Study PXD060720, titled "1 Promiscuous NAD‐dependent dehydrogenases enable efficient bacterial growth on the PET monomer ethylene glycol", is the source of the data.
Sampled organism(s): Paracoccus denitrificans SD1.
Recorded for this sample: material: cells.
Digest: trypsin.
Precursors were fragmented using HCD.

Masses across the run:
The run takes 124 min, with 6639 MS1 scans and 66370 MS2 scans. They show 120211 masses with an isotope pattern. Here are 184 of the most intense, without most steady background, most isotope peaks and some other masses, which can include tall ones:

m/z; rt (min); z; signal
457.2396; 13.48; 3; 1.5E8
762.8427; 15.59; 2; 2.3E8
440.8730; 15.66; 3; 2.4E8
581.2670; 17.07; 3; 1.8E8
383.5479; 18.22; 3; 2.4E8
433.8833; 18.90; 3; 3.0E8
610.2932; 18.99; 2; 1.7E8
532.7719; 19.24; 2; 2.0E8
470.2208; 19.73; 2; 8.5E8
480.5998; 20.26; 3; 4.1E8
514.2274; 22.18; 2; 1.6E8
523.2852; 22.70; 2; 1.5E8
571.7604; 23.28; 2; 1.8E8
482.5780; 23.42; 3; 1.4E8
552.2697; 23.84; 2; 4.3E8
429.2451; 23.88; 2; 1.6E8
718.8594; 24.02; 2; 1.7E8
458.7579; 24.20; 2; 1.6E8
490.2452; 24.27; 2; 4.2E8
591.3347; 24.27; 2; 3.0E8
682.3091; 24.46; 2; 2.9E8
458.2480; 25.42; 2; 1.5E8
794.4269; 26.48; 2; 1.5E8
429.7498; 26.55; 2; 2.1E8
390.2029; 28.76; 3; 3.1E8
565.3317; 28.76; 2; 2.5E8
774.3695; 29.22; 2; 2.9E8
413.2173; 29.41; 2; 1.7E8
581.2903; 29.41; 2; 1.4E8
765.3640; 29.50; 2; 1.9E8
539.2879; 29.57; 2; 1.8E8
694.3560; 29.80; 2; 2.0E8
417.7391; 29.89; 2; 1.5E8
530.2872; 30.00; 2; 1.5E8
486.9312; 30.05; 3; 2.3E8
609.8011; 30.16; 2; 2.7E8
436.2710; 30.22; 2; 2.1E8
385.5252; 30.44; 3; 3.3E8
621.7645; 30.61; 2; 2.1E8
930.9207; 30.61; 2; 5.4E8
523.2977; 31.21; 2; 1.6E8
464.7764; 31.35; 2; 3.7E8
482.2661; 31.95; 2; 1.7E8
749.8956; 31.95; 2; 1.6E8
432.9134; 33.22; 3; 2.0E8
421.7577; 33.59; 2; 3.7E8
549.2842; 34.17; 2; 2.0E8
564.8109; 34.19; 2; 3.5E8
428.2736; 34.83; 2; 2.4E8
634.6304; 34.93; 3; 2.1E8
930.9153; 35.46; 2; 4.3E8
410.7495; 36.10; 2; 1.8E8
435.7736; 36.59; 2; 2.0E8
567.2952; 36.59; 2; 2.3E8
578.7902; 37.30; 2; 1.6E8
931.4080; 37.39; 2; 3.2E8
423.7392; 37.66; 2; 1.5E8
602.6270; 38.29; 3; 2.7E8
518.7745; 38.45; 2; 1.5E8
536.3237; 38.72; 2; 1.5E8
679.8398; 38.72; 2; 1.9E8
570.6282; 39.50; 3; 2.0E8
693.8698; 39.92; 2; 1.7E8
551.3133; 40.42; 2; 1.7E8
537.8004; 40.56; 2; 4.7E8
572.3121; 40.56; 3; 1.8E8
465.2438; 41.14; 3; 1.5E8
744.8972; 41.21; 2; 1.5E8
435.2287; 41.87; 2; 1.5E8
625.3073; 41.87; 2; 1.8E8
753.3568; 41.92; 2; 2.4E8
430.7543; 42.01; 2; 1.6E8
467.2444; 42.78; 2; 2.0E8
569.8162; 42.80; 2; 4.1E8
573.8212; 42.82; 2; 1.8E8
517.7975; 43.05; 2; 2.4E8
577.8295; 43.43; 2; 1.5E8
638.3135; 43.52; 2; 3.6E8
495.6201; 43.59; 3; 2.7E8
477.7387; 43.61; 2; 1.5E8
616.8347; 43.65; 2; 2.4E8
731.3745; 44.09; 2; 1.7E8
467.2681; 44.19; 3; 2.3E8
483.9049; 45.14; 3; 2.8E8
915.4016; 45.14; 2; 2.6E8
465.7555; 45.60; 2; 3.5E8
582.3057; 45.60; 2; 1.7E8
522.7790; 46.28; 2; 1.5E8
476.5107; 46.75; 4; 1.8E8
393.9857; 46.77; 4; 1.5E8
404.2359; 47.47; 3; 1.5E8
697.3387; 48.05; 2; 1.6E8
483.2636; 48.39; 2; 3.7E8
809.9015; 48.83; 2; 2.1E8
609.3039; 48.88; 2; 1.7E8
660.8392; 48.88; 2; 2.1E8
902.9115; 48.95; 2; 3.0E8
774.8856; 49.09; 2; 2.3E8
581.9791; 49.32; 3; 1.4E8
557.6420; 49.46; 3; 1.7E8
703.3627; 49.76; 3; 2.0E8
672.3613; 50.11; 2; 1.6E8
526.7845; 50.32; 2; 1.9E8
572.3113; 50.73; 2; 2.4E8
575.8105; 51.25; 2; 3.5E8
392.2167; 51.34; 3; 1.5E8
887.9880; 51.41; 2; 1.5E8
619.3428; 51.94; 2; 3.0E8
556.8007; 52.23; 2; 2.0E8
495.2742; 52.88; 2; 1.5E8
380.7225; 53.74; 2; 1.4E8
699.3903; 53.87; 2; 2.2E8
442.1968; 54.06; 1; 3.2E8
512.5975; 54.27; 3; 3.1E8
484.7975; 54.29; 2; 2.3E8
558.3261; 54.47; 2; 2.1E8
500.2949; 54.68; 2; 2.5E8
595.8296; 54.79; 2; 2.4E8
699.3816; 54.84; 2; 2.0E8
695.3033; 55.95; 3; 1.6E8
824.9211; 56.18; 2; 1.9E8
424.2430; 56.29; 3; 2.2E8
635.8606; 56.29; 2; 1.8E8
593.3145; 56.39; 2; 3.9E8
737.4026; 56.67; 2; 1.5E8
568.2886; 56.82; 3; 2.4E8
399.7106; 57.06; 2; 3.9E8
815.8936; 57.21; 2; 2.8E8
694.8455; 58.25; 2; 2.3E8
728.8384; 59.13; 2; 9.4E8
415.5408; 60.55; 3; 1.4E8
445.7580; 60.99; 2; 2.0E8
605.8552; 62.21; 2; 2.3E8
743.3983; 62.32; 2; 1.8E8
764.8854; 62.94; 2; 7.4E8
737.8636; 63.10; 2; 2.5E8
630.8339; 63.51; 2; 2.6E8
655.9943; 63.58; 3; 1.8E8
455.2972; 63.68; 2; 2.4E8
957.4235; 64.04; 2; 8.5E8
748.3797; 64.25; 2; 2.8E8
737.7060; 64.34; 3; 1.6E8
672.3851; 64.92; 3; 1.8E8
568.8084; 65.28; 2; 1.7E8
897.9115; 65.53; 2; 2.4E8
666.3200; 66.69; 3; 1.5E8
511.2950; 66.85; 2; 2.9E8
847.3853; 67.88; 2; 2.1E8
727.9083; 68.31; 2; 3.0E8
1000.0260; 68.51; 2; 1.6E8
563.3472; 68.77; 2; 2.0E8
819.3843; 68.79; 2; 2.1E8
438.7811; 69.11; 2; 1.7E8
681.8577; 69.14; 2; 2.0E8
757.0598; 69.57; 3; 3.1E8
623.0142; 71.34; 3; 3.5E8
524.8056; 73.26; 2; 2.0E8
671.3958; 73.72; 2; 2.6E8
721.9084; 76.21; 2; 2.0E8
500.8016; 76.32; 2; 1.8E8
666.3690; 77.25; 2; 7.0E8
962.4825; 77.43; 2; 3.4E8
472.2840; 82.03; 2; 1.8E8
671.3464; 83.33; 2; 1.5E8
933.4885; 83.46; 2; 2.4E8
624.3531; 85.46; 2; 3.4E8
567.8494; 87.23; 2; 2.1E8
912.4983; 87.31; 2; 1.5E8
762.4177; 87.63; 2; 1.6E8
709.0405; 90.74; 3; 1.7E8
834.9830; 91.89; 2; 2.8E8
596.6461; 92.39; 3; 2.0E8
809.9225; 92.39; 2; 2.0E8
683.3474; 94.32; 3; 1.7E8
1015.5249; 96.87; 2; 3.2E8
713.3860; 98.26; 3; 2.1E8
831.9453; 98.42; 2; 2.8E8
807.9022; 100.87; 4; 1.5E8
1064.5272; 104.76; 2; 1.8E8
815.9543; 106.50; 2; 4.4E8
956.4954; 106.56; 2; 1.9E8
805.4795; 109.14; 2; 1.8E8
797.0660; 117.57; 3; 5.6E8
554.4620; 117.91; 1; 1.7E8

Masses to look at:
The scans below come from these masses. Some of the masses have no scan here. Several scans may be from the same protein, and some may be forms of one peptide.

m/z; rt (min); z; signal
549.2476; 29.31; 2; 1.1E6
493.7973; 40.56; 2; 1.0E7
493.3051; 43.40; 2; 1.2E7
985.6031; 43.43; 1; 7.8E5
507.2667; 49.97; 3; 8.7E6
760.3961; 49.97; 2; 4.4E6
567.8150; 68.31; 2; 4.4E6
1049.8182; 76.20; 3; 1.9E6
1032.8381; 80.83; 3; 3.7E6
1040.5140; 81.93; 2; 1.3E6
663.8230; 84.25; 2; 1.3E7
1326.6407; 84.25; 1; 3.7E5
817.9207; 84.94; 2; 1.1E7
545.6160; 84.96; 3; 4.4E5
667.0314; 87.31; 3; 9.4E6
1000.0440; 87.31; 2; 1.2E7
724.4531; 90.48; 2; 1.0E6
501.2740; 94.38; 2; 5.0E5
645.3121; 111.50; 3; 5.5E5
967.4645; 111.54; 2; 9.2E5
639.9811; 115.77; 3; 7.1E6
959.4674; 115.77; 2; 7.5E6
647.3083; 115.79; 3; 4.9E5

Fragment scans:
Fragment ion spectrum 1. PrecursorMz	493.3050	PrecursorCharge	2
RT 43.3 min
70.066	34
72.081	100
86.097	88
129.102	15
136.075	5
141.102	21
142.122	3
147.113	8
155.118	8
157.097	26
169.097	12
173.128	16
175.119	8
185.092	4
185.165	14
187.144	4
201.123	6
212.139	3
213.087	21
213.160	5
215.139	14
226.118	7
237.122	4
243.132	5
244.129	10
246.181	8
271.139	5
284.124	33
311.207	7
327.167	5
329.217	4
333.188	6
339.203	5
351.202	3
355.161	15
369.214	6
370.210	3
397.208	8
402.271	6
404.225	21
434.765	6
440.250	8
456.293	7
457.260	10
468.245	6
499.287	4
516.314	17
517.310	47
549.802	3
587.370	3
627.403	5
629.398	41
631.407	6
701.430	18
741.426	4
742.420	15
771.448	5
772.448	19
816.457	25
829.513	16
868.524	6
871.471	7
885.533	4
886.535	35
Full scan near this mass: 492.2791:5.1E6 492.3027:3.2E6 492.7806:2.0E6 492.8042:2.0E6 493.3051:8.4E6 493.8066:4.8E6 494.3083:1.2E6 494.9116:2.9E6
Identified fragments: 72.081: Imm-V, 86.097: Imm-L/I, 129.102: a2, 147.113: y1, 157.097: b2, 173.128: int SI-CO, 201.123: int SI, 226.118: b3-H2O, 244.129: b3, 246.181: y2, 271.139: int NGV, 339.203: b4-H2O, 370.210: int NGVV, 402.271: y4, 434.765: y9-H2O++, 499.287: y5-NH3, 516.314: y5, 629.398: y6, 829.513: y8, 868.524: y9-H2O, 886.535: y9
Proposed peptide: VGSIINGVVK
Match confidence: 99%

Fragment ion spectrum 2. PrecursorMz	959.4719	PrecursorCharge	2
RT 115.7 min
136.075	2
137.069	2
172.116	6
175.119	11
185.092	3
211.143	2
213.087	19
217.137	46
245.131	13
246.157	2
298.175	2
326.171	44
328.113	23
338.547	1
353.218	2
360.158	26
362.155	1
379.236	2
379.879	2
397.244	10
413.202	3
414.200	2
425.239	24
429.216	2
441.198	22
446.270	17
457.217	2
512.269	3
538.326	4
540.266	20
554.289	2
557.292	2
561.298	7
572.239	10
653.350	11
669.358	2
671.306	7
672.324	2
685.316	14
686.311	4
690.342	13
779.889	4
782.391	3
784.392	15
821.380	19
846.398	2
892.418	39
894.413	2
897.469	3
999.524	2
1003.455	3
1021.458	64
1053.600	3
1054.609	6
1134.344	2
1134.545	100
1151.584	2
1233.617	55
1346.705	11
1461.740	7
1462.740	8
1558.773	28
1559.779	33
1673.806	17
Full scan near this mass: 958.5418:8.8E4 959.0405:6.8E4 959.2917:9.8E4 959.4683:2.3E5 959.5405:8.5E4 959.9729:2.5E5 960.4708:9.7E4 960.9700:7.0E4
Identified fragments: 175.119: y1, 185.092: int DP-CO, 213.087: int DP, 217.137: a2, 245.131: b2, 246.157: y2, 326.171: int IDP, 328.113: int DPD, 360.158: b3, 425.239: int PDLV, 429.216: a4, 441.198: int IDPD, 446.270: y4, 457.217: b4, 538.326: int PDLVI, 561.298: y5, 572.239: b5, 672.324: y6-H2O, 685.316: b6, 690.342: y6, 779.889: y14++, 784.392: b7, 821.380: y7, 892.418: y8, 897.469: b8, 1003.455: y9-H2O, 1021.458: y9, 1134.545: y10, 1233.617: y11, 1346.705: y12, 1461.740: y13, 1462.740: y13 iso1, 1558.773: y14, 1559.779: y14 iso1, 1673.806: y15
Proposed peptide: MIDPDLVIEAMEDSLAR
Match confidence: 99%

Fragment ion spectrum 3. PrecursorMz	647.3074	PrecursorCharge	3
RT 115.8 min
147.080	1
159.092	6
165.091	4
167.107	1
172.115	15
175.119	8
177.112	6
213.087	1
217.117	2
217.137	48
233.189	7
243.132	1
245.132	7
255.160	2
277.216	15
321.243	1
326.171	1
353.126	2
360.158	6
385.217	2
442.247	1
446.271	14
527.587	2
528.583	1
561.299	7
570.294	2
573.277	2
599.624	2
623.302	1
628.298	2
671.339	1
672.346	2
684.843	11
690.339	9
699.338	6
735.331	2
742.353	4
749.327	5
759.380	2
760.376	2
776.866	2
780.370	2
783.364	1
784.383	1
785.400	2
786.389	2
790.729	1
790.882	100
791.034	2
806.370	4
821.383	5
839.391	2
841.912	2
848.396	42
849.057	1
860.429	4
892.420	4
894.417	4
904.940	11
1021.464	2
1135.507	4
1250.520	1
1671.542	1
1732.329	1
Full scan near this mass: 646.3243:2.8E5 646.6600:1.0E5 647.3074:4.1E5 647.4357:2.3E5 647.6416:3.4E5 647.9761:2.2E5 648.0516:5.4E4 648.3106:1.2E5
Relative to scan 2, this peptide measures about 21.97 Da heavier. The peaks in common include that scan's b3, b7, y1, y4, y5, y6, y7 and y8. Shifted by that mass, divided by the ion's charge: that scan's y14++ to 790.882.
Identified fragments: 175.119: y1, 213.087: int DP, 217.137: a2, 245.132: b2, 326.171: int IDP, 360.158: b3, 446.271: y4, 527.587: y14+++, 561.299: y5, 628.298: y11++, 684.843: y12++, 690.339: y6, 742.353: y13++, 784.383: b7, 790.882: y14++, 821.383: y7, 839.391: y15-H2O++, 848.396: y15++, 892.420: y8, 904.940: y16++
Proposed peptide: MIDPDLVIEAMEDSLAR, carrying a sodium ion in place of a proton (+21.982 Da) at an undetermined site
Match confidence: 90%

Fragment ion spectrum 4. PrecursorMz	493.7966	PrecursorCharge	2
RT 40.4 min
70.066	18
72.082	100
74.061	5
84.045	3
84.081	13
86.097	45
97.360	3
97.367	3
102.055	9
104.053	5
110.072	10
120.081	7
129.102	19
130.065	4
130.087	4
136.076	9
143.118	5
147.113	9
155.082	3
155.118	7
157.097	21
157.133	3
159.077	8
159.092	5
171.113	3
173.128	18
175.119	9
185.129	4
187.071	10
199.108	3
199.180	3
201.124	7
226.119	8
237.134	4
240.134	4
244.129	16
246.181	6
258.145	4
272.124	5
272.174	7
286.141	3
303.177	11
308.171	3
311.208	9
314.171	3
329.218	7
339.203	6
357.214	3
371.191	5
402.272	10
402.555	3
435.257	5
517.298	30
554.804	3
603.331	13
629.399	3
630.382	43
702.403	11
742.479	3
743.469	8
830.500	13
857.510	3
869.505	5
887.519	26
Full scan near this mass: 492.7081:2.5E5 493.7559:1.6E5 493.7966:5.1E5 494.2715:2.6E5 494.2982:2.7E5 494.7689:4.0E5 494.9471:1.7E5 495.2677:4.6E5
Compared with scan 1, this peptide measures about 0.98 Da heavier. Recurring here: that scan's b2, b3, y1, y2 and y4. Shifted by that mass: scan 1's y5 to 517.298, y6 to 630.382, y8 to 830.500, y9 to 887.519.
Identified fragments: 72.082: Imm-V, 84.081: Imm-K-NH3, 86.097: Imm-L/I, 129.102: a2, 130.087: y1-NH3, 147.113: y1, 157.097: b2, 173.128: int SI-CO, 201.124: int SI, 226.119: b3-H2O, 240.134: int GSI-H2O, 244.129: b3, 246.181: y2, 258.145: int GSI, 272.124: int N[Deamidated]GV, 286.141: int IN[Deamidated]G, 329.218: a4, 339.203: b4-H2O, 357.214: b4, 371.191: int N[Deamidated]GVV, 402.272: y4, 435.257: y9-H2O++, 517.298: y5, 630.382: y6, 743.469: y7, 830.500: y8, 869.505: y9-H2O, 887.519: y9
Proposed peptide: VGSIIN[Deamidated]GVVK
Match confidence: 99%

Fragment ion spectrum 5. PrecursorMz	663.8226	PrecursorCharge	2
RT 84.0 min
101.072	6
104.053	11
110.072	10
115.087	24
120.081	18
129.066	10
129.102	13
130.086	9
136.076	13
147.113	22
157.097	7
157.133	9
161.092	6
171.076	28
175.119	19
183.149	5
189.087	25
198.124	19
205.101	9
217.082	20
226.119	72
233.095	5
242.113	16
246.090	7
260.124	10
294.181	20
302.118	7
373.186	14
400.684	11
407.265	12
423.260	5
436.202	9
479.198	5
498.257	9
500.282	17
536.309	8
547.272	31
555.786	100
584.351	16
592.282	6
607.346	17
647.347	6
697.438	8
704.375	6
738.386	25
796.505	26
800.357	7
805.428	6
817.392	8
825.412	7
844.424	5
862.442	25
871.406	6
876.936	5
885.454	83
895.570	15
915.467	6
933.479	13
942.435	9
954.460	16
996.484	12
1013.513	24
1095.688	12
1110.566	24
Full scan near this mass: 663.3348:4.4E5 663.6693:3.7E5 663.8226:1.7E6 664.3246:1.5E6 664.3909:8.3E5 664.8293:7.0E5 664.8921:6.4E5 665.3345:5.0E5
Identified fragments: 101.072: Imm-Q, 104.053: Imm-M, 120.081: Imm-F, 129.102: y1-H2O, 130.086: y1-NH3, 147.113: y1, 189.087: a2, 198.124: int PQ-CO, 217.082: b2, 226.119: int PQ, 294.181: y2, 373.186: int PQF, 407.265: y3, 479.198: int FMAE, 498.257: y8-H2O++, 536.309: y4, 547.272: y9-NH3++, 555.786: y9++, 607.346: y5, 738.386: y6, 885.454: y7, 996.484: y8-NH3, 1013.513: y8, 1110.566: y9
Proposed peptide: TDPQFMAELFK
Match confidence: 99%
Likely interfering peptide: TMSLVVLPQALR (2+), giving 175.119: y1, 233.095: b2, 584.351: y5, 697.438: y6, 796.505: y7, 895.570: y8, 1095.688: y10

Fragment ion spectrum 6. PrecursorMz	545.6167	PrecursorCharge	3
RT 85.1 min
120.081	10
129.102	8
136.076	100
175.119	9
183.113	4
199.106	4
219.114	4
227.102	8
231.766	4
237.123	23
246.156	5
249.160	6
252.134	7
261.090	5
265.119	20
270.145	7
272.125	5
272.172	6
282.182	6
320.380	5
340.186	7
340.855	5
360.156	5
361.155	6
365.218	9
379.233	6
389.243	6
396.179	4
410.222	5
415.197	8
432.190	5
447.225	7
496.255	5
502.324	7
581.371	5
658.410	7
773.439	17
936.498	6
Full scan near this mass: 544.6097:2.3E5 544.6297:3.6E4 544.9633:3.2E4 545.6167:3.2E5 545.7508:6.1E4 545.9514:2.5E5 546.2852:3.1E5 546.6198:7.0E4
Identified fragments: 129.102: y1-H2O, 136.076: Imm-Y, 199.106: int PE-CO, 227.102: int PE, 261.090: b2, 272.125: int DGV, 340.186: int PEI, 360.156: b3, 389.243: y3, 502.324: y4, 658.410: y6, 773.439: y7, 936.498: y8
Proposed peptide: MEVPEIYDGVIEIK
Match confidence: 99%

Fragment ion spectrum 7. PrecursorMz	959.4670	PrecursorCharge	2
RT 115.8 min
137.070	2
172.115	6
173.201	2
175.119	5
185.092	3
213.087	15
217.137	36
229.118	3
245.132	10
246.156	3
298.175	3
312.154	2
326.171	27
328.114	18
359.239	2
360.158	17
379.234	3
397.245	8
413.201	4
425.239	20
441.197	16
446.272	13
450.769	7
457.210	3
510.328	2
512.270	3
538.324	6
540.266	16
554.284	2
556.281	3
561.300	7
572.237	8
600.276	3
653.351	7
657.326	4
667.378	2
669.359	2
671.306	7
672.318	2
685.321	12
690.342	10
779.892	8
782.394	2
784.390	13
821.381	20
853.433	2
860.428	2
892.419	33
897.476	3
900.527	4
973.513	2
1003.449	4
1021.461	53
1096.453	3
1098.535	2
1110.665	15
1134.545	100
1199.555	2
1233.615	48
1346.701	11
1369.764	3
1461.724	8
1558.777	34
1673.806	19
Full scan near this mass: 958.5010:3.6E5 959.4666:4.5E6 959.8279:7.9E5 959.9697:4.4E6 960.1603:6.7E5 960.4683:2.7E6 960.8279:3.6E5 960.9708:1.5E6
Same precursor as scan 2 and at about the same time. The peaks in common include that scan's y9, y10, y11, y12, y13, y14, y14++ and y15.
Identified fragments: 175.119: y1, 185.092: int DP-CO, 213.087: int DP, 217.137: a2, 229.118: int ID, 245.132: b2, 246.156: y2, 326.171: int IDP, 328.114: int DPD, 359.239: y3, 360.158: b3, 425.239: int PDLV, 441.197: int IDPD, 446.272: y4, 457.210: b4, 538.324: int PDLVI, 561.300: y5, 572.237: b5, 657.326: a6, 685.321: b6, 690.342: y6, 779.892: y14++, 784.390: b7, 821.381: y7, 892.419: y8, 897.476: b8, 1003.449: y9-H2O, 1021.461: y9, 1134.545: y10, 1233.615: y11, 1346.701: y12, 1461.724: y13, 1558.777: y14, 1673.806: y15
Proposed peptide: MIDPDLVIEAMEDSLAR
Match confidence: 99%

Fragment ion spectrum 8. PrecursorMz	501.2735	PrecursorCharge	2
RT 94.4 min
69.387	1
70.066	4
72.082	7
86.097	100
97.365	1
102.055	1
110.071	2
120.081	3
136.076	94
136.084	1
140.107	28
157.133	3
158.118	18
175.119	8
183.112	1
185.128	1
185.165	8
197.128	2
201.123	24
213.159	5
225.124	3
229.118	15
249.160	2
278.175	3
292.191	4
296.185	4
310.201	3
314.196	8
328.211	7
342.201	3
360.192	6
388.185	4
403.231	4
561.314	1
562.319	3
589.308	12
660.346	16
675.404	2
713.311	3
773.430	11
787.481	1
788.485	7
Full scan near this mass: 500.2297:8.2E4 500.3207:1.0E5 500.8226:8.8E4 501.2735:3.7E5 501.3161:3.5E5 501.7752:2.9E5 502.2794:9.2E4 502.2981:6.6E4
Identified fragments: 86.097: Imm-L/I, 157.133: int LA-CO, 175.119: y1, 185.128: int LA, 201.123: a2, 229.118: b2, 342.201: b3, 403.231: y3, 589.308: y4, 660.346: y5, 773.430: y6
Proposed peptide: DLLAWLDR
Match confidence: 99%

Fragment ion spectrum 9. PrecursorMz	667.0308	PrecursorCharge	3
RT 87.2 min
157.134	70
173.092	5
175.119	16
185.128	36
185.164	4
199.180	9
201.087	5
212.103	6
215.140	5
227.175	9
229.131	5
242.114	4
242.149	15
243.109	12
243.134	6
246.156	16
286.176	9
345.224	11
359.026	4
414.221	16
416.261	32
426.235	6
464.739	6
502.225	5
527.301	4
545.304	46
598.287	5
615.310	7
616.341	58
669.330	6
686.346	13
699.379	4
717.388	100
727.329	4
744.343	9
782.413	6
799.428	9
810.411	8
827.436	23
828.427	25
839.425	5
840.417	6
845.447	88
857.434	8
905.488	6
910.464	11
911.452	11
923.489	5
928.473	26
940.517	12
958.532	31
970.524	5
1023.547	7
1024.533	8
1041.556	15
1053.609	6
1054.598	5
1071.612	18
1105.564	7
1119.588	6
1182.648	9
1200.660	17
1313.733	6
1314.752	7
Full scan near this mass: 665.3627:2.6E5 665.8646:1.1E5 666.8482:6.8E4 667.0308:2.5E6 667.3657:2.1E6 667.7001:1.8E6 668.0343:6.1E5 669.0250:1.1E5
Identified fragments: 157.134: a2, 173.092: int TA, 175.119: y1, 185.128: b2, 199.180: int LL-CO, 201.087: int AE, 215.140: int IT, 227.175: int LL, 229.131: y2-NH3, 242.149: int QL, 243.109: int NQ, 243.134: int LE, 246.156: y2, 286.176: b3, 345.224: y3, 414.221: y8-H2O++, 416.261: y4, 426.235: b5-H2O, 545.304: y5, 616.341: y6, 686.346: b7, 699.379: y7-H2O, 717.388: y7, 799.428: b8, 827.436: y8-H2O, 828.427: y8-NH3, 845.447: y8, 910.464: b9-H2O, 911.452: b9-NH3, 928.473: b9, 940.517: y9-H2O, 958.532: y9, 1023.547: b10-H2O, 1024.533: b10-NH3, 1041.556: b10, 1053.609: y10-H2O, 1054.598: y10-NH3, 1071.612: y10, 1182.648: y11-H2O, 1200.660: y11, 1313.733: y12
Proposed peptide: AITSANQLELLQTAEAVAR
Match confidence: 99%

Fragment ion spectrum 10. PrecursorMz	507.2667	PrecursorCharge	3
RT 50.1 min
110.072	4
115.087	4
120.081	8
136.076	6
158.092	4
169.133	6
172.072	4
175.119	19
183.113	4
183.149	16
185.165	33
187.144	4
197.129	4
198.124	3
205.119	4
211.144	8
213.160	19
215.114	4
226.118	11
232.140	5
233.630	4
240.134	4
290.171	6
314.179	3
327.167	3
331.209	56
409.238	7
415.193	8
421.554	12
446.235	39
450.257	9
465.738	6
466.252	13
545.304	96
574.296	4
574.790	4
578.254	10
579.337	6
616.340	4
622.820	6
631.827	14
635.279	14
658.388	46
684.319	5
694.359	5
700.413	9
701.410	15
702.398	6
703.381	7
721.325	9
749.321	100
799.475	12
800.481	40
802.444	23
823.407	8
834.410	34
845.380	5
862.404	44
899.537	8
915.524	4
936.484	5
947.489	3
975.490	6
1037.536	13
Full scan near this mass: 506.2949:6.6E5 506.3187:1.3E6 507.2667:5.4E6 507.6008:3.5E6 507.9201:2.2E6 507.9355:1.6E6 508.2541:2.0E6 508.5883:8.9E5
Identified fragments: 136.076: Imm-Y, 158.092: y1-NH3, 172.072: int GN, 175.119: y1, 185.165: int IV-CO, 213.160: int IV, 215.114: y2-NH3, 232.140: y2, 314.179: y3-NH3, 331.209: y3, 415.193: b3, 446.235: y4, 545.304: y5, 578.254: b4, 635.279: b5, 658.388: y6, 721.325: a6, 749.321: b6, 834.410: a7, 845.380: b7-NH3, 862.404: b7, 947.489: a8, 975.490: b8
Proposed peptide: REEYGNIIVDVGR
Match confidence: 99%
Likely interfering peptide: AGMPQTLEDLGPHR (3+), giving 466.252: y4, 579.337: y5, 694.359: y6, 823.407: y7, 936.484: y8, 1037.536: y9

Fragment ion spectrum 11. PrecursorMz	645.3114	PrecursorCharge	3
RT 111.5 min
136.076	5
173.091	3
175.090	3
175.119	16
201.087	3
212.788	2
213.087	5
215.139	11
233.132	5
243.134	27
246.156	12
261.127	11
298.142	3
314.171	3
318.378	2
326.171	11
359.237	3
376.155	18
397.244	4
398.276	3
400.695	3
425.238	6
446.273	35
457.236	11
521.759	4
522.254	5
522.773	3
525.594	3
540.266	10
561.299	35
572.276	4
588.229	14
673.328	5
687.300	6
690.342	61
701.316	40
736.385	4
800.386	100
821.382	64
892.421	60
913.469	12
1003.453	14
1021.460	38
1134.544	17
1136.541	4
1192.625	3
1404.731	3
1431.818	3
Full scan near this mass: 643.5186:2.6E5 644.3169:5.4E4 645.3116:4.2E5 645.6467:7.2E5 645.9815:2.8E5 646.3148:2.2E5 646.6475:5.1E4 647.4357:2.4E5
Relative to scan 2, the neutral mass is about 15.98 Da heavier. The peaks in common include that scan's y2, y4, y5, y6, y7, y8, y9 and y10. Shifted by that mass: that scan's b5 to 588.229, b6 to 701.316, b7 to 800.386, b8 to 913.469.
Identified fragments: 173.091: int EA-CO, 175.119: y1, 201.087: int EA, 213.087: int DP, 215.139: int IE-CO, 233.132: a2, 243.134: int IE, 246.156: y2, 261.127: b2, 314.171: int IEA, 326.171: int IDP, 359.237: y3, 376.155: b3, 425.238: int PDLV, 446.273: y4, 561.299: y5, 588.229: b5, 690.342: y6, 701.316: b6, 736.385: b7-CH4SO, 800.386: b7, 821.382: y7, 892.421: y8, 913.469: b8, 1003.453: y9-H2O, 1021.460: y9, 1134.544: y10
Proposed peptide: M[Oxidation]IDPDLVIEAMEDSLAR
Match confidence: 99%

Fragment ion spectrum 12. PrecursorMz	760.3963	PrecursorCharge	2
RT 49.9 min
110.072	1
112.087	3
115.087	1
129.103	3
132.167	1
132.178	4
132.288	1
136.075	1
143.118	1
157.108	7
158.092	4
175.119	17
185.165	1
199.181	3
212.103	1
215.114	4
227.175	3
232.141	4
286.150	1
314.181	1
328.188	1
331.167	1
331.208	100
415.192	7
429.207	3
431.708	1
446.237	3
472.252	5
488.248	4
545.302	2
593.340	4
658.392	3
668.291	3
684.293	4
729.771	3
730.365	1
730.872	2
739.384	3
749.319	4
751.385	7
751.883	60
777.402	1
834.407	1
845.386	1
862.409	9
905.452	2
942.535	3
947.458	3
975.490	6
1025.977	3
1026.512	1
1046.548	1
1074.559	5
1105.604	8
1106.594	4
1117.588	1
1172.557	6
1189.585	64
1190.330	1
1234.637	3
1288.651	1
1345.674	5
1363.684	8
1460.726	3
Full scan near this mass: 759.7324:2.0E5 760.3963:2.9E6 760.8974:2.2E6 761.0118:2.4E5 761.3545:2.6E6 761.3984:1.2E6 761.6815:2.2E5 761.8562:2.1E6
Same neutral mass as scan 10, in a different charge state and at about the same time. Shared peaks include scan 10's b7, b8, y1, y2, y3, y4, y5 and y6.
Identified fragments: 112.087: Imm-R-NH3, 136.075: Imm-Y, 157.108: y1-H2O, 158.092: y1-NH3, 175.119: y1, 199.181: int II-CO, 215.114: y2-NH3, 227.175: int II, 232.141: y2, 286.150: b2, 314.181: y3-NH3, 328.188: int IVD, 331.208: y3, 415.192: b3, 429.207: y4-NH3, 431.708: b7++, 446.237: y4, 488.248: b8++, 545.302: y5, 658.392: y6, 749.319: b6, 751.385: p-H2O++, 751.883: p-NH3++, 834.407: a7, 845.386: b7-NH3, 862.409: b7, 942.535: y9, 975.490: b8, 1074.559: b9, 1105.604: y10, 1172.557: b10-NH3, 1189.585: b10, 1234.637: y11, 1288.651: b11, 1345.674: b12, 1363.684: y12
Proposed peptide: REEYGNIIVDVGR
Match confidence: 99%

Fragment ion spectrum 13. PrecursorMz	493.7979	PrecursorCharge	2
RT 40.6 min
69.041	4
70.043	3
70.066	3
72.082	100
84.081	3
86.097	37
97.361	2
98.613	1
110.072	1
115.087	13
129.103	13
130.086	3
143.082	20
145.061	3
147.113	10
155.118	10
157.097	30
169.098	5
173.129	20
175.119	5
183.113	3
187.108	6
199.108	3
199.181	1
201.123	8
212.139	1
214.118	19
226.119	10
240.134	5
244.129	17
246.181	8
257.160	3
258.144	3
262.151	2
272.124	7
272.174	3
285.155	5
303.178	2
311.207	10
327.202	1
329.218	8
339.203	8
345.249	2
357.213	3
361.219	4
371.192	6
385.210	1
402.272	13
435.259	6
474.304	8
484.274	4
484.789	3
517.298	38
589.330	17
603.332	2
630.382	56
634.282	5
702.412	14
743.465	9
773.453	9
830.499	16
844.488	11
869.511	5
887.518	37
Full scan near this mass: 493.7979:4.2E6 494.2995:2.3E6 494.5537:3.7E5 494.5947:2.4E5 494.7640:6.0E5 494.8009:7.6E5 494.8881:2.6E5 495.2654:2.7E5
The same precursor as scan 4 and at about the same time. Recurring here: that scan's y1, y2, y4, y5, y6, y7, y8 and y9.
Identified fragments: 72.082: Imm-V, 84.081: Imm-K-NH3, 86.097: Imm-L/I, 129.103: a2, 130.086: y1-NH3, 145.061: int GS, 147.113: y1, 157.097: b2, 173.129: int SI-CO, 183.113: int SI-H2O, 201.123: int SI, 226.119: b3-H2O, 240.134: int GSI-H2O, 244.129: b3, 246.181: y2, 258.144: int GSI, 272.124: int N[Deamidated]GV, 329.218: a4, 339.203: b4-H2O, 345.249: y3, 357.213: b4, 371.192: int N[Deamidated]GVV, 385.210: int IN[Deamidated]GV, 402.272: y4, 435.259: y9-H2O++, 484.789: p-H2O++, 517.298: y5, 630.382: y6, 743.465: y7, 830.499: y8, 869.511: y9-H2O, 887.518: y9
Proposed peptide: VGSIIN[Deamidated]GVVK
Match confidence: 99%

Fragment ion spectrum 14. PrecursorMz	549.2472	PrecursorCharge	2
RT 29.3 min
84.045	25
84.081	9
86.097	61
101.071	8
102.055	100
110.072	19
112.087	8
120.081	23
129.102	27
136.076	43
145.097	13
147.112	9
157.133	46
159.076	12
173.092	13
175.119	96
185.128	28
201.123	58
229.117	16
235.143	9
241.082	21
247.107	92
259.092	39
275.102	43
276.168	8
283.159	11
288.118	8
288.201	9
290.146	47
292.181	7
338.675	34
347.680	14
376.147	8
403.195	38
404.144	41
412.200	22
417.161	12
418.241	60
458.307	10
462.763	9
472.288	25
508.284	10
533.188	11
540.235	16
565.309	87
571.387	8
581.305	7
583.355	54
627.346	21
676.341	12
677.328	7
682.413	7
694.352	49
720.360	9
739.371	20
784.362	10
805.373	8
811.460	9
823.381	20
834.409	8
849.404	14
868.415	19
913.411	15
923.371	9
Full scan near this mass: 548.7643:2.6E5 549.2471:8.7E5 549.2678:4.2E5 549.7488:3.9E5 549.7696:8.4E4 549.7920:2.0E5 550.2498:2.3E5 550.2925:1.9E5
Identified fragments: 84.045: a1, 84.081: Imm-K-NH3, 101.071: Imm-Q, 102.055: Imm-E, 112.087: Imm-R-NH3, 120.081: Imm-F, 136.076: Imm-Y, 175.119: y1, 241.082: int EE-H2O, 247.107: a2, 259.092: int EE, 275.102: b2, 276.168: int FK, 283.159: y4++, 290.146: y2, 338.675: y5-H2O++, 347.680: y5++, 376.147: a3, 403.195: y6-H2O++, 404.144: b3, 412.200: y6++, 418.241: y3, 533.188: b4, 565.309: y4, 676.341: y5-H2O, 677.328: y5-NH3, 694.352: y5, 923.371: b7
Proposed peptide: [Gln->pyro-Glu]-QYEEFKDR
Match confidence: 99%

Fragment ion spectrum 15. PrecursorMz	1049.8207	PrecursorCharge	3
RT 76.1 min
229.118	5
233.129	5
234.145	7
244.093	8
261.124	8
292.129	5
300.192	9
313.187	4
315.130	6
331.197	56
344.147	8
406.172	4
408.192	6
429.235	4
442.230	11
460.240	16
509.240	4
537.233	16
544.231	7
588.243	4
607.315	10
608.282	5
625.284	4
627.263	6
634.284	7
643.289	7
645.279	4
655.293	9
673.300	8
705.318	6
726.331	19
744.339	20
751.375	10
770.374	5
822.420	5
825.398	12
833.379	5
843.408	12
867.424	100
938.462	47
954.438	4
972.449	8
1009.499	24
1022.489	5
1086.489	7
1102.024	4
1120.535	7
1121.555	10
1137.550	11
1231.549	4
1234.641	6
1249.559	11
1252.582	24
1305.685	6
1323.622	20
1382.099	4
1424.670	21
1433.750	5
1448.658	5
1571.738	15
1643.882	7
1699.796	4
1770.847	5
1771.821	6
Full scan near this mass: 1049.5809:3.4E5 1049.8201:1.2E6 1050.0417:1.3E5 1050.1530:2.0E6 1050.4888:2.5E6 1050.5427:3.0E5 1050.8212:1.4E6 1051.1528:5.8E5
Identified fragments: 229.118: int VE, 233.129: int PY-CO, 234.145: y2, 244.093: int EN, 261.124: int PY, 292.129: int YQ, 300.192: b3, 313.187: y3-H2O, 315.130: int ADQ, 331.197: y3, 344.147: int VED, 406.172: int NYQ, 408.192: int PYF, 429.235: b4, 442.230: y4-H2O, 460.240: y4, 537.233: int PYFE, 607.315: y5, 634.284: int PYFEP, 655.293: b6-H2O, 673.300: b6, 726.331: b7-H2O, 744.339: b7, 770.374: y6, 825.398: b8-H2O, 843.408: b8, 867.424: y7, 938.462: y8, 954.438: b9-H2O, 972.449: b9, 1009.499: y9, 1086.489: b10, 1120.535: y10-NH3, 1137.550: y10, 1231.549: b11-H2O, 1249.559: b11, 1252.582: y11, 1323.622: y12, 1424.670: y13, 1448.658: b13, 1571.738: y14, 1699.796: y15, 1770.847: y16
Proposed peptide: TVVEDEAVENYQAQFTADQAAPYFEPSK
Match confidence: 99%

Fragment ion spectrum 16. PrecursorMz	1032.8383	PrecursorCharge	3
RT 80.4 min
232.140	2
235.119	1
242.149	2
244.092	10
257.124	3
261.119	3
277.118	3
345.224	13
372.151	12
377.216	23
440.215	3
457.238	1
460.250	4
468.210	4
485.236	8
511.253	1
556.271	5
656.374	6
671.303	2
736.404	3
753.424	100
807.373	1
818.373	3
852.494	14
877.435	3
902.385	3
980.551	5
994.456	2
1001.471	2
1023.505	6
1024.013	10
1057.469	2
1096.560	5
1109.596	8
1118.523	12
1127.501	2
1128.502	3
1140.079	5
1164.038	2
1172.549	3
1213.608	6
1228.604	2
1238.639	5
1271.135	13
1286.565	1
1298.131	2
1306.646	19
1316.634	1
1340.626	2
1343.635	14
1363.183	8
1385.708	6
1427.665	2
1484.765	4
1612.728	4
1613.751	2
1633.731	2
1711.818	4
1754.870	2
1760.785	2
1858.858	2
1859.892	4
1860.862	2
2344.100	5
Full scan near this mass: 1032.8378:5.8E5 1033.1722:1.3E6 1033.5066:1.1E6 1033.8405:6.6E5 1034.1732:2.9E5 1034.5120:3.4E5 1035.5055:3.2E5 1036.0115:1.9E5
Identified fragments: 232.140: y2, 242.149: int QL, 244.092: b3, 257.124: int GAQ, 277.118: int FE, 345.224: y3, 372.151: b4, 377.216: y7++, 457.238: a5, 460.250: y4, 468.210: b5-NH3, 485.236: b5, 556.271: b6, 656.374: y6, 671.303: b7, 736.404: y7-NH3, 753.424: y7, 818.373: b8, 852.494: y8, 877.435: y16++, 980.551: y9, 994.456: b19++, 1096.560: y20++, 1109.596: y10, 1118.523: b11, 1140.079: y21++, 1164.038: b22-NH3++, 1172.549: b22++, 1213.608: y22++, 1238.639: y11, 1271.135: y23++, 1298.131: y24-NH3++, 1306.646: y24++, 1343.635: b13, 1363.183: y25++, 1385.708: y12, 1484.765: y13, 1612.728: b16, 1711.818: b17, 1858.858: b18, 2344.100: b22
Proposed peptide: DGAQLADFSGRPQPGDVFEEQVPPVDLGR
Match confidence: 99%

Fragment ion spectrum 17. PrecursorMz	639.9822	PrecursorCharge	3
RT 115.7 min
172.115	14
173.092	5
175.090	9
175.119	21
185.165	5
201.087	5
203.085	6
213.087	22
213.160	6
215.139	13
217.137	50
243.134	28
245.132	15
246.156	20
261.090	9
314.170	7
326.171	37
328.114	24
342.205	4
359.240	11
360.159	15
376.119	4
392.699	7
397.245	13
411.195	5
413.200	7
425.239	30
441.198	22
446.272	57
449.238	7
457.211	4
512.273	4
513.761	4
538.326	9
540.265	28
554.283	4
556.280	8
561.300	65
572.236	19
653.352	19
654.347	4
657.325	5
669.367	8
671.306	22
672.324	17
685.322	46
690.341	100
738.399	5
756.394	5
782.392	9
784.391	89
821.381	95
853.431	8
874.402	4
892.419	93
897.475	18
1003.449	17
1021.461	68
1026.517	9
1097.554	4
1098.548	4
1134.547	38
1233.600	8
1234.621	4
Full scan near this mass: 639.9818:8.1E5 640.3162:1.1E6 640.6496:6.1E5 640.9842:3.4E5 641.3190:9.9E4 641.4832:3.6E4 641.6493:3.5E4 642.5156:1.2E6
The same neutral mass as scan 2, at another charge and at about the same time. The peaks in common include that scan's y2, y4, y5, y6, y7, y8, y9 and y10.
Identified fragments: 173.092: int EA-CO, 175.090: int AM-CO, 175.119: y1, 185.165: int LV-CO, 201.087: int EA, 203.085: int AM, 213.087: int DP, 213.160: int LV, 215.139: int IE-CO, 217.137: a2, 243.134: int IE, 245.132: b2, 246.156: y2, 261.090: int ME, 314.170: int IEA, 326.171: int IDP, 328.114: int DPD, 342.205: int VIE, 359.240: y3, 360.159: b3, 376.119: int MED, 411.195: y7++, 425.239: int PDLV, 441.198: int IDPD, 446.272: y4, 457.211: b4, 538.326: int PDLVI, 561.300: y5, 572.236: b5, 657.325: a6, 685.322: b6, 690.341: y6, 756.394: a7, 784.391: b7, 821.381: y7, 874.402: y8-H2O, 892.419: y8, 897.475: b8, 1003.449: y9-H2O, 1021.461: y9, 1026.517: b9, 1097.554: b10, 1134.547: y10
Proposed peptide: MIDPDLVIEAMEDSLAR
Match confidence: 99%

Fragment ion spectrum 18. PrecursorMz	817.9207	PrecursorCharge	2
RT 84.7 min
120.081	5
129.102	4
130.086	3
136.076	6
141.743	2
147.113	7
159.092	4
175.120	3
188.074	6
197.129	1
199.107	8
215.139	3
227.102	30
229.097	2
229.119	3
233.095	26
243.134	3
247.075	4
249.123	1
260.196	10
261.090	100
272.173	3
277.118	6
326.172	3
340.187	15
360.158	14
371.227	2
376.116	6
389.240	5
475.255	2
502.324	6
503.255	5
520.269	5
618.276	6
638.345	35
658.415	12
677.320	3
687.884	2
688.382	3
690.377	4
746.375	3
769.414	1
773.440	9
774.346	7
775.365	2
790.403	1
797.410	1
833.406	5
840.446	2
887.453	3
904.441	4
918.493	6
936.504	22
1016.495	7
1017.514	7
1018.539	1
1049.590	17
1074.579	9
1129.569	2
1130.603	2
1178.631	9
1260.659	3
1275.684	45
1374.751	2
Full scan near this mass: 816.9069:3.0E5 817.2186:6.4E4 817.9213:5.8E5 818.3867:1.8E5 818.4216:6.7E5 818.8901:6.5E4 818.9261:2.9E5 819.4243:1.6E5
The same neutral mass as scan 6, at another charge and at about the same time. The peaks in common include scan 6's b2, b3, y3, y4, y6, y7 and y8.
Identified fragments: 129.102: y1-H2O, 130.086: y1-NH3, 136.076: Imm-Y, 147.113: y1, 197.129: int VP, 199.107: int PE-CO, 215.139: int EI-CO, 227.102: int PE, 229.119: int EV, 233.095: a2, 243.134: int EI, 260.196: y2, 261.090: b2, 326.172: int EVP, 340.187: int PEI, 360.158: b3, 371.227: y3-H2O, 389.240: y3, 502.324: y4, 618.276: int PEIYD, 638.345: y11++, 658.415: y6, 687.884: y12++, 773.440: y7, 918.493: y8-H2O, 936.504: y8, 1049.590: y9, 1178.631: y10, 1275.684: y11, 1374.751: y12
Proposed peptide: MEVPEIYDGVIEIK
Match confidence: 99%

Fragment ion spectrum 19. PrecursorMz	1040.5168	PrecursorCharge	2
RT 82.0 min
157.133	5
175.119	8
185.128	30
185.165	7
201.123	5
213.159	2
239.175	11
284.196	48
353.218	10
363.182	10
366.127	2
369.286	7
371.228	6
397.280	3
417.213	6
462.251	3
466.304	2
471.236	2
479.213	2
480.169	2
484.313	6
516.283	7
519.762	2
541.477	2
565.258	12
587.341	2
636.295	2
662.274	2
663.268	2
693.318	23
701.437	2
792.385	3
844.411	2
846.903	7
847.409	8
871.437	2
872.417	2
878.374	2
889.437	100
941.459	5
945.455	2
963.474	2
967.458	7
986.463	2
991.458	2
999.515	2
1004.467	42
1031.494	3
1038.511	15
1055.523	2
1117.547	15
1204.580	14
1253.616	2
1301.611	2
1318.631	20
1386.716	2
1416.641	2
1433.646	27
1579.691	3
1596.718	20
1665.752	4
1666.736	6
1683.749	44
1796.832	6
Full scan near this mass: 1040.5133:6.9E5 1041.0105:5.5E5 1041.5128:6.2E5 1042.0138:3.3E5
Identified fragments: 157.133: a2, 175.119: y1, 185.128: b2, 185.165: int VI-CO, 201.123: int IS, 213.159: int VI, 284.196: b3, 363.182: y3, 366.127: int SYD, 369.286: a4, 371.228: int AVIS, 397.280: b4, 462.251: y4, 466.304: b5-H2O, 479.213: int ISYD, 480.169: int SYDN, 484.313: b5, 565.258: y5, 636.295: y6, 693.318: y7, 792.385: y8, 872.417: y9-NH3, 889.437: y9, 945.455: b9-H2O, 963.474: b9, 986.463: y10-H2O, 1004.467: y10, 1117.547: y11, 1204.580: y12, 1301.611: y13-NH3, 1318.631: y13, 1433.646: y14, 1579.691: y15-NH3, 1596.718: y15, 1665.752: y16-H2O, 1666.736: y16-NH3, 1683.749: y16, 1796.832: y17
Proposed peptide: IAVISYDNSIDPVGACVGMR
Match confidence: 90%

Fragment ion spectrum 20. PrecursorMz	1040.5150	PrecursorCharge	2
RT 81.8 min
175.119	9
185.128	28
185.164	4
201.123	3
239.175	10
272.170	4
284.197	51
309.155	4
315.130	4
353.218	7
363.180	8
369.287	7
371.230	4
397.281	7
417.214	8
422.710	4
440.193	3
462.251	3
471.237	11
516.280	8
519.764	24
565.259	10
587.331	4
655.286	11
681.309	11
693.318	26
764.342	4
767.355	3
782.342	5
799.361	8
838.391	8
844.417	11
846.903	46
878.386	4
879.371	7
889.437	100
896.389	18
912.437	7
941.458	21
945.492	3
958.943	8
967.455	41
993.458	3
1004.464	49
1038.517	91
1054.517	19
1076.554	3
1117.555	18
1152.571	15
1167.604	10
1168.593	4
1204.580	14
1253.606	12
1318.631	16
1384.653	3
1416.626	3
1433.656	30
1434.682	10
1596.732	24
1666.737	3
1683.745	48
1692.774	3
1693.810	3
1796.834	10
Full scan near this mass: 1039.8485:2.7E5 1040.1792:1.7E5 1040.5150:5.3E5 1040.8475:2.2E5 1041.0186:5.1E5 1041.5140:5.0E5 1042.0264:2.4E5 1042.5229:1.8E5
Same precursor as scan 19 and at about the same time. The peaks in common include scan 19's y9, y10, y11, y12, y13, y14, y16 and y17.
Identified fragments: 175.119: y1, 185.128: b2, 201.123: int IS, 284.197: b3, 363.180: y3, 369.287: a4, 371.230: int AVIS, 397.281: b4, 462.251: y4, 565.259: y5, 693.318: y7, 889.437: y9, 1004.464: y10, 1076.554: b10, 1117.555: y11, 1204.580: y12, 1318.631: y13, 1416.626: y14-NH3, 1433.656: y14, 1683.745: y16, 1796.834: y17
Proposed peptide: IAVISYDNSIDPVGACVGMR
Match confidence: 90%

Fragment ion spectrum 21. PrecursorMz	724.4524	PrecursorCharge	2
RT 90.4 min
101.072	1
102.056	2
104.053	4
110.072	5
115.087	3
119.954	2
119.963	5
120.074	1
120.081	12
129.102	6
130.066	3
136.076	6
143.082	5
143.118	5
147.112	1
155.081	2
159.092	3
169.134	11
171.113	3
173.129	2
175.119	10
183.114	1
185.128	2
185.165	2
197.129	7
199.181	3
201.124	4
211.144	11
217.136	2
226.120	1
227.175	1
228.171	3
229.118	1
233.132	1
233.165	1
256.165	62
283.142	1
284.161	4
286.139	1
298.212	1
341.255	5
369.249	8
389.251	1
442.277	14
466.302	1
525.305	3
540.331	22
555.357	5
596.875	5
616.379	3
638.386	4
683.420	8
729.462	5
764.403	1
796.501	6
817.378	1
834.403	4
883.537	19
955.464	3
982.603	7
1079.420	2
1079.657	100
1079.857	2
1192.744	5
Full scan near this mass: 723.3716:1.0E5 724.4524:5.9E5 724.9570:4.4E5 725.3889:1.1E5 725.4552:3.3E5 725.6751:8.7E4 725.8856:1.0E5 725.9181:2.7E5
Identified fragments: 101.072: Imm-Q, 115.087: a2, 143.082: b2, 143.118: int VA-CO, 169.134: int PV-CO, 171.113: int VA, 173.129: int SL-CO, 175.119: y1, 183.114: int SL-H2O, 185.128: int AI, 197.129: int PV, 199.181: int IL-CO, 201.124: int SL, 211.144: int LP, 227.175: int IL, 228.171: a3, 256.165: b3, 284.161: int PVS, 298.212: int AIL, 341.255: a4, 369.249: b4, 442.277: y4, 466.302: b5, 525.305: int PVSLQ, 540.331: y10++, 555.357: y5, 596.875: y11++, 638.386: int PVSLQI, 683.420: y6, 796.501: y7, 883.537: y8, 982.603: y9, 1079.657: y10, 1192.744: y11
Proposed peptide: AAILPVSLQIPVAR
Match confidence: 99%

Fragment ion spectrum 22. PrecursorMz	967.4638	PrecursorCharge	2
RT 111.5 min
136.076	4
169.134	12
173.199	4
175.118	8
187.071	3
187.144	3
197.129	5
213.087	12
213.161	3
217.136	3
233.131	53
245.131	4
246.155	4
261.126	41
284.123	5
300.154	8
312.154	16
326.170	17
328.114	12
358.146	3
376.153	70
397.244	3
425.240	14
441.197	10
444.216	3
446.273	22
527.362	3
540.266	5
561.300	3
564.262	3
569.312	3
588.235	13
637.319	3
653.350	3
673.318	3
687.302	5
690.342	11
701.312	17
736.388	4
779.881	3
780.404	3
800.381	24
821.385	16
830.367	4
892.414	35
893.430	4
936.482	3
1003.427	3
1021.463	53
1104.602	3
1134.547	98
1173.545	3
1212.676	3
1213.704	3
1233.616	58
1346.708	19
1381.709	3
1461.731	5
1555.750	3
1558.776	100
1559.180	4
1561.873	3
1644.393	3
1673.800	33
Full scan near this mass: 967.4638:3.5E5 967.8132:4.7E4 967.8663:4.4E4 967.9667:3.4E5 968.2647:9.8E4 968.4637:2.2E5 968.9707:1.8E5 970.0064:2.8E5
The same neutral mass as scan 11, at another charge and at about the same time. Recurring here: that scan's y2, y4, y5, y6, y7, y8, y9 and y10.
Identified fragments: 175.118: y1, 197.129: b2-CH4SO, 213.087: int DP, 213.161: int LV, 233.131: a2, 246.155: y2, 261.126: b2, 312.154: b3-CH4SO, 326.170: int IDP, 328.114: int DPD, 358.146: b3-H2O, 376.153: b3, 425.240: int PDLV, 441.197: int IDPD, 446.273: y4, 561.300: y5, 588.235: b5, 637.319: b6-CH4SO, 673.318: y6-NH3, 690.342: y6, 701.312: b6, 736.388: b7-CH4SO, 779.881: y14++, 800.381: b7, 821.385: y7, 892.414: y8, 1021.463: y9, 1134.547: y10, 1233.616: y11, 1346.708: y12, 1461.731: y13, 1558.776: y14, 1673.800: y15
Proposed peptide: M[Oxidation]IDPDLVIEAMEDSLAR
Match confidence: 99%

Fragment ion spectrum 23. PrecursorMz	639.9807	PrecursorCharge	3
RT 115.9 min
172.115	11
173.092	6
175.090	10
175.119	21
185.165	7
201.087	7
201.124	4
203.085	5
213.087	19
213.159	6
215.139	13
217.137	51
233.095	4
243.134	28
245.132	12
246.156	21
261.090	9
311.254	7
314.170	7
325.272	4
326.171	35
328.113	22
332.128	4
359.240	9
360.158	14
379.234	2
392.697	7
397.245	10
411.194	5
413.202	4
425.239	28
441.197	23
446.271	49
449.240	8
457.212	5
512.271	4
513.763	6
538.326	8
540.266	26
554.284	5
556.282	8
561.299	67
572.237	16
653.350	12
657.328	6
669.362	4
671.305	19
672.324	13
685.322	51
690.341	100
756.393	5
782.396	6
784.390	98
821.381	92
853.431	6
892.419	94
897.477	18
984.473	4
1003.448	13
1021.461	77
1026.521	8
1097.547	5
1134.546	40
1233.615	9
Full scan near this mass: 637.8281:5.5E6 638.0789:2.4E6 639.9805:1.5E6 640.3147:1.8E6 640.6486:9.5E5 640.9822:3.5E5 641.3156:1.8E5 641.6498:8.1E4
The same neutral mass as scan 7, in a different charge state and at about the same time. The peaks in common include scan 7's y4, y5, y6, y7, y8, y9, y10 and y11.
Identified fragments: 173.092: int EA-CO, 175.090: int AM-CO, 175.119: y1, 185.165: int LV-CO, 201.087: int EA, 201.124: int SL, 203.085: int AM, 213.087: int DP, 213.159: int LV, 215.139: int IE-CO, 217.137: a2, 233.095: int ME-CO, 243.134: int IE, 245.132: b2, 246.156: y2, 261.090: int ME, 314.170: int IEA, 326.171: int IDP, 328.113: int DPD, 332.128: int EAM, 359.240: y3, 360.158: b3, 411.194: y7++, 425.239: int PDLV, 441.197: int IDPD, 446.271: y4, 457.212: b4, 538.326: int PDLVI, 561.299: y5, 572.237: b5, 657.328: a6, 672.324: y6-H2O, 685.322: b6, 690.341: y6, 756.393: a7, 784.390: b7, 821.381: y7, 892.419: y8, 897.477: b8, 1003.448: y9-H2O, 1021.461: y9, 1026.521: b9, 1097.547: b10, 1134.546: y10, 1233.615: y11
Proposed peptide: MIDPDLVIEAMEDSLAR
Match confidence: 99%

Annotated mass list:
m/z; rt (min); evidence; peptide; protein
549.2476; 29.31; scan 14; [Gln->pyro-Glu]-QYEEFKDR; nusA
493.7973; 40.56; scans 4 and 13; VGSIIN[Deamidated]GVVK; nusA
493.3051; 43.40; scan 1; VGSIINGVVK; nusA
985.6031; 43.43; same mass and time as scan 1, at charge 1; VGSIINGVVK; nusA
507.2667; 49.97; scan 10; REEYGNIIVDVGR; nusA
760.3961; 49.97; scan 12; REEYGNIIVDVGR; nusA
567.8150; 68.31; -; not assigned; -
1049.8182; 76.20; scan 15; TVVEDEAVENYQAQFTADQAAPYFEPSK; nusA
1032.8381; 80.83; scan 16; DGAQLADFSGRPQPGDVFEEQVPPVDLGR; nusA
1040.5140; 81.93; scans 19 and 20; IAVISYDNSIDPVGACVGMR; nusA
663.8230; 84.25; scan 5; TDPQFMAELFK; nusA
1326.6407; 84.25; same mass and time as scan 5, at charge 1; TDPQFMAELFK; nusA
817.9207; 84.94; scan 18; MEVPEIYDGVIEIK; nusA
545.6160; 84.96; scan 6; MEVPEIYDGVIEIK; nusA
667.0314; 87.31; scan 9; AITSANQLELLQTAEAVAR; nusA
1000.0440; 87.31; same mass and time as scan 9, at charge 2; AITSANQLELLQTAEAVAR; nusA
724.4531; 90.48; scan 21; AAILPVSLQIPVAR; YjbQ family protein (A1B9E1)
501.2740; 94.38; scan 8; DLLAWLDR; YjbQ family protein (A1B9E1)
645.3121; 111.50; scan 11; M[Oxidation]IDPDLVIEAMEDSLAR; nusA
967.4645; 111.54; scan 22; M[Oxidation]IDPDLVIEAMEDSLAR; nusA
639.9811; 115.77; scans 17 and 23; MIDPDLVIEAMEDSLAR; nusA
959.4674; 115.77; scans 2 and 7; MIDPDLVIEAMEDSLAR; nusA
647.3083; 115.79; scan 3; MIDPDLVIEAMEDSLAR with a sodium ion in place of a proton (+21.982 Da); the site is not settled; nusA

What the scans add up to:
- Scans 1, 2, 3, 4, 5, 6, 7, 9, 10, 11, 12, 13, 14, 15, 16, 17, 18, 19, 20, 22 and 23: 10 peptides of Transcription termination/antitermination protein NusA (nusA, A1B585). These scans cover residues 2-20, 23-39, 69-96, 105-133, 155-185, 228-252 and 264-283 of its 559 residues.
- Scans 8 and 21: 2 peptides of YjbQ family protein (Pden_4069, A1B9E1). These scans cover residues 60-67 and 96-109 of its 141 residues.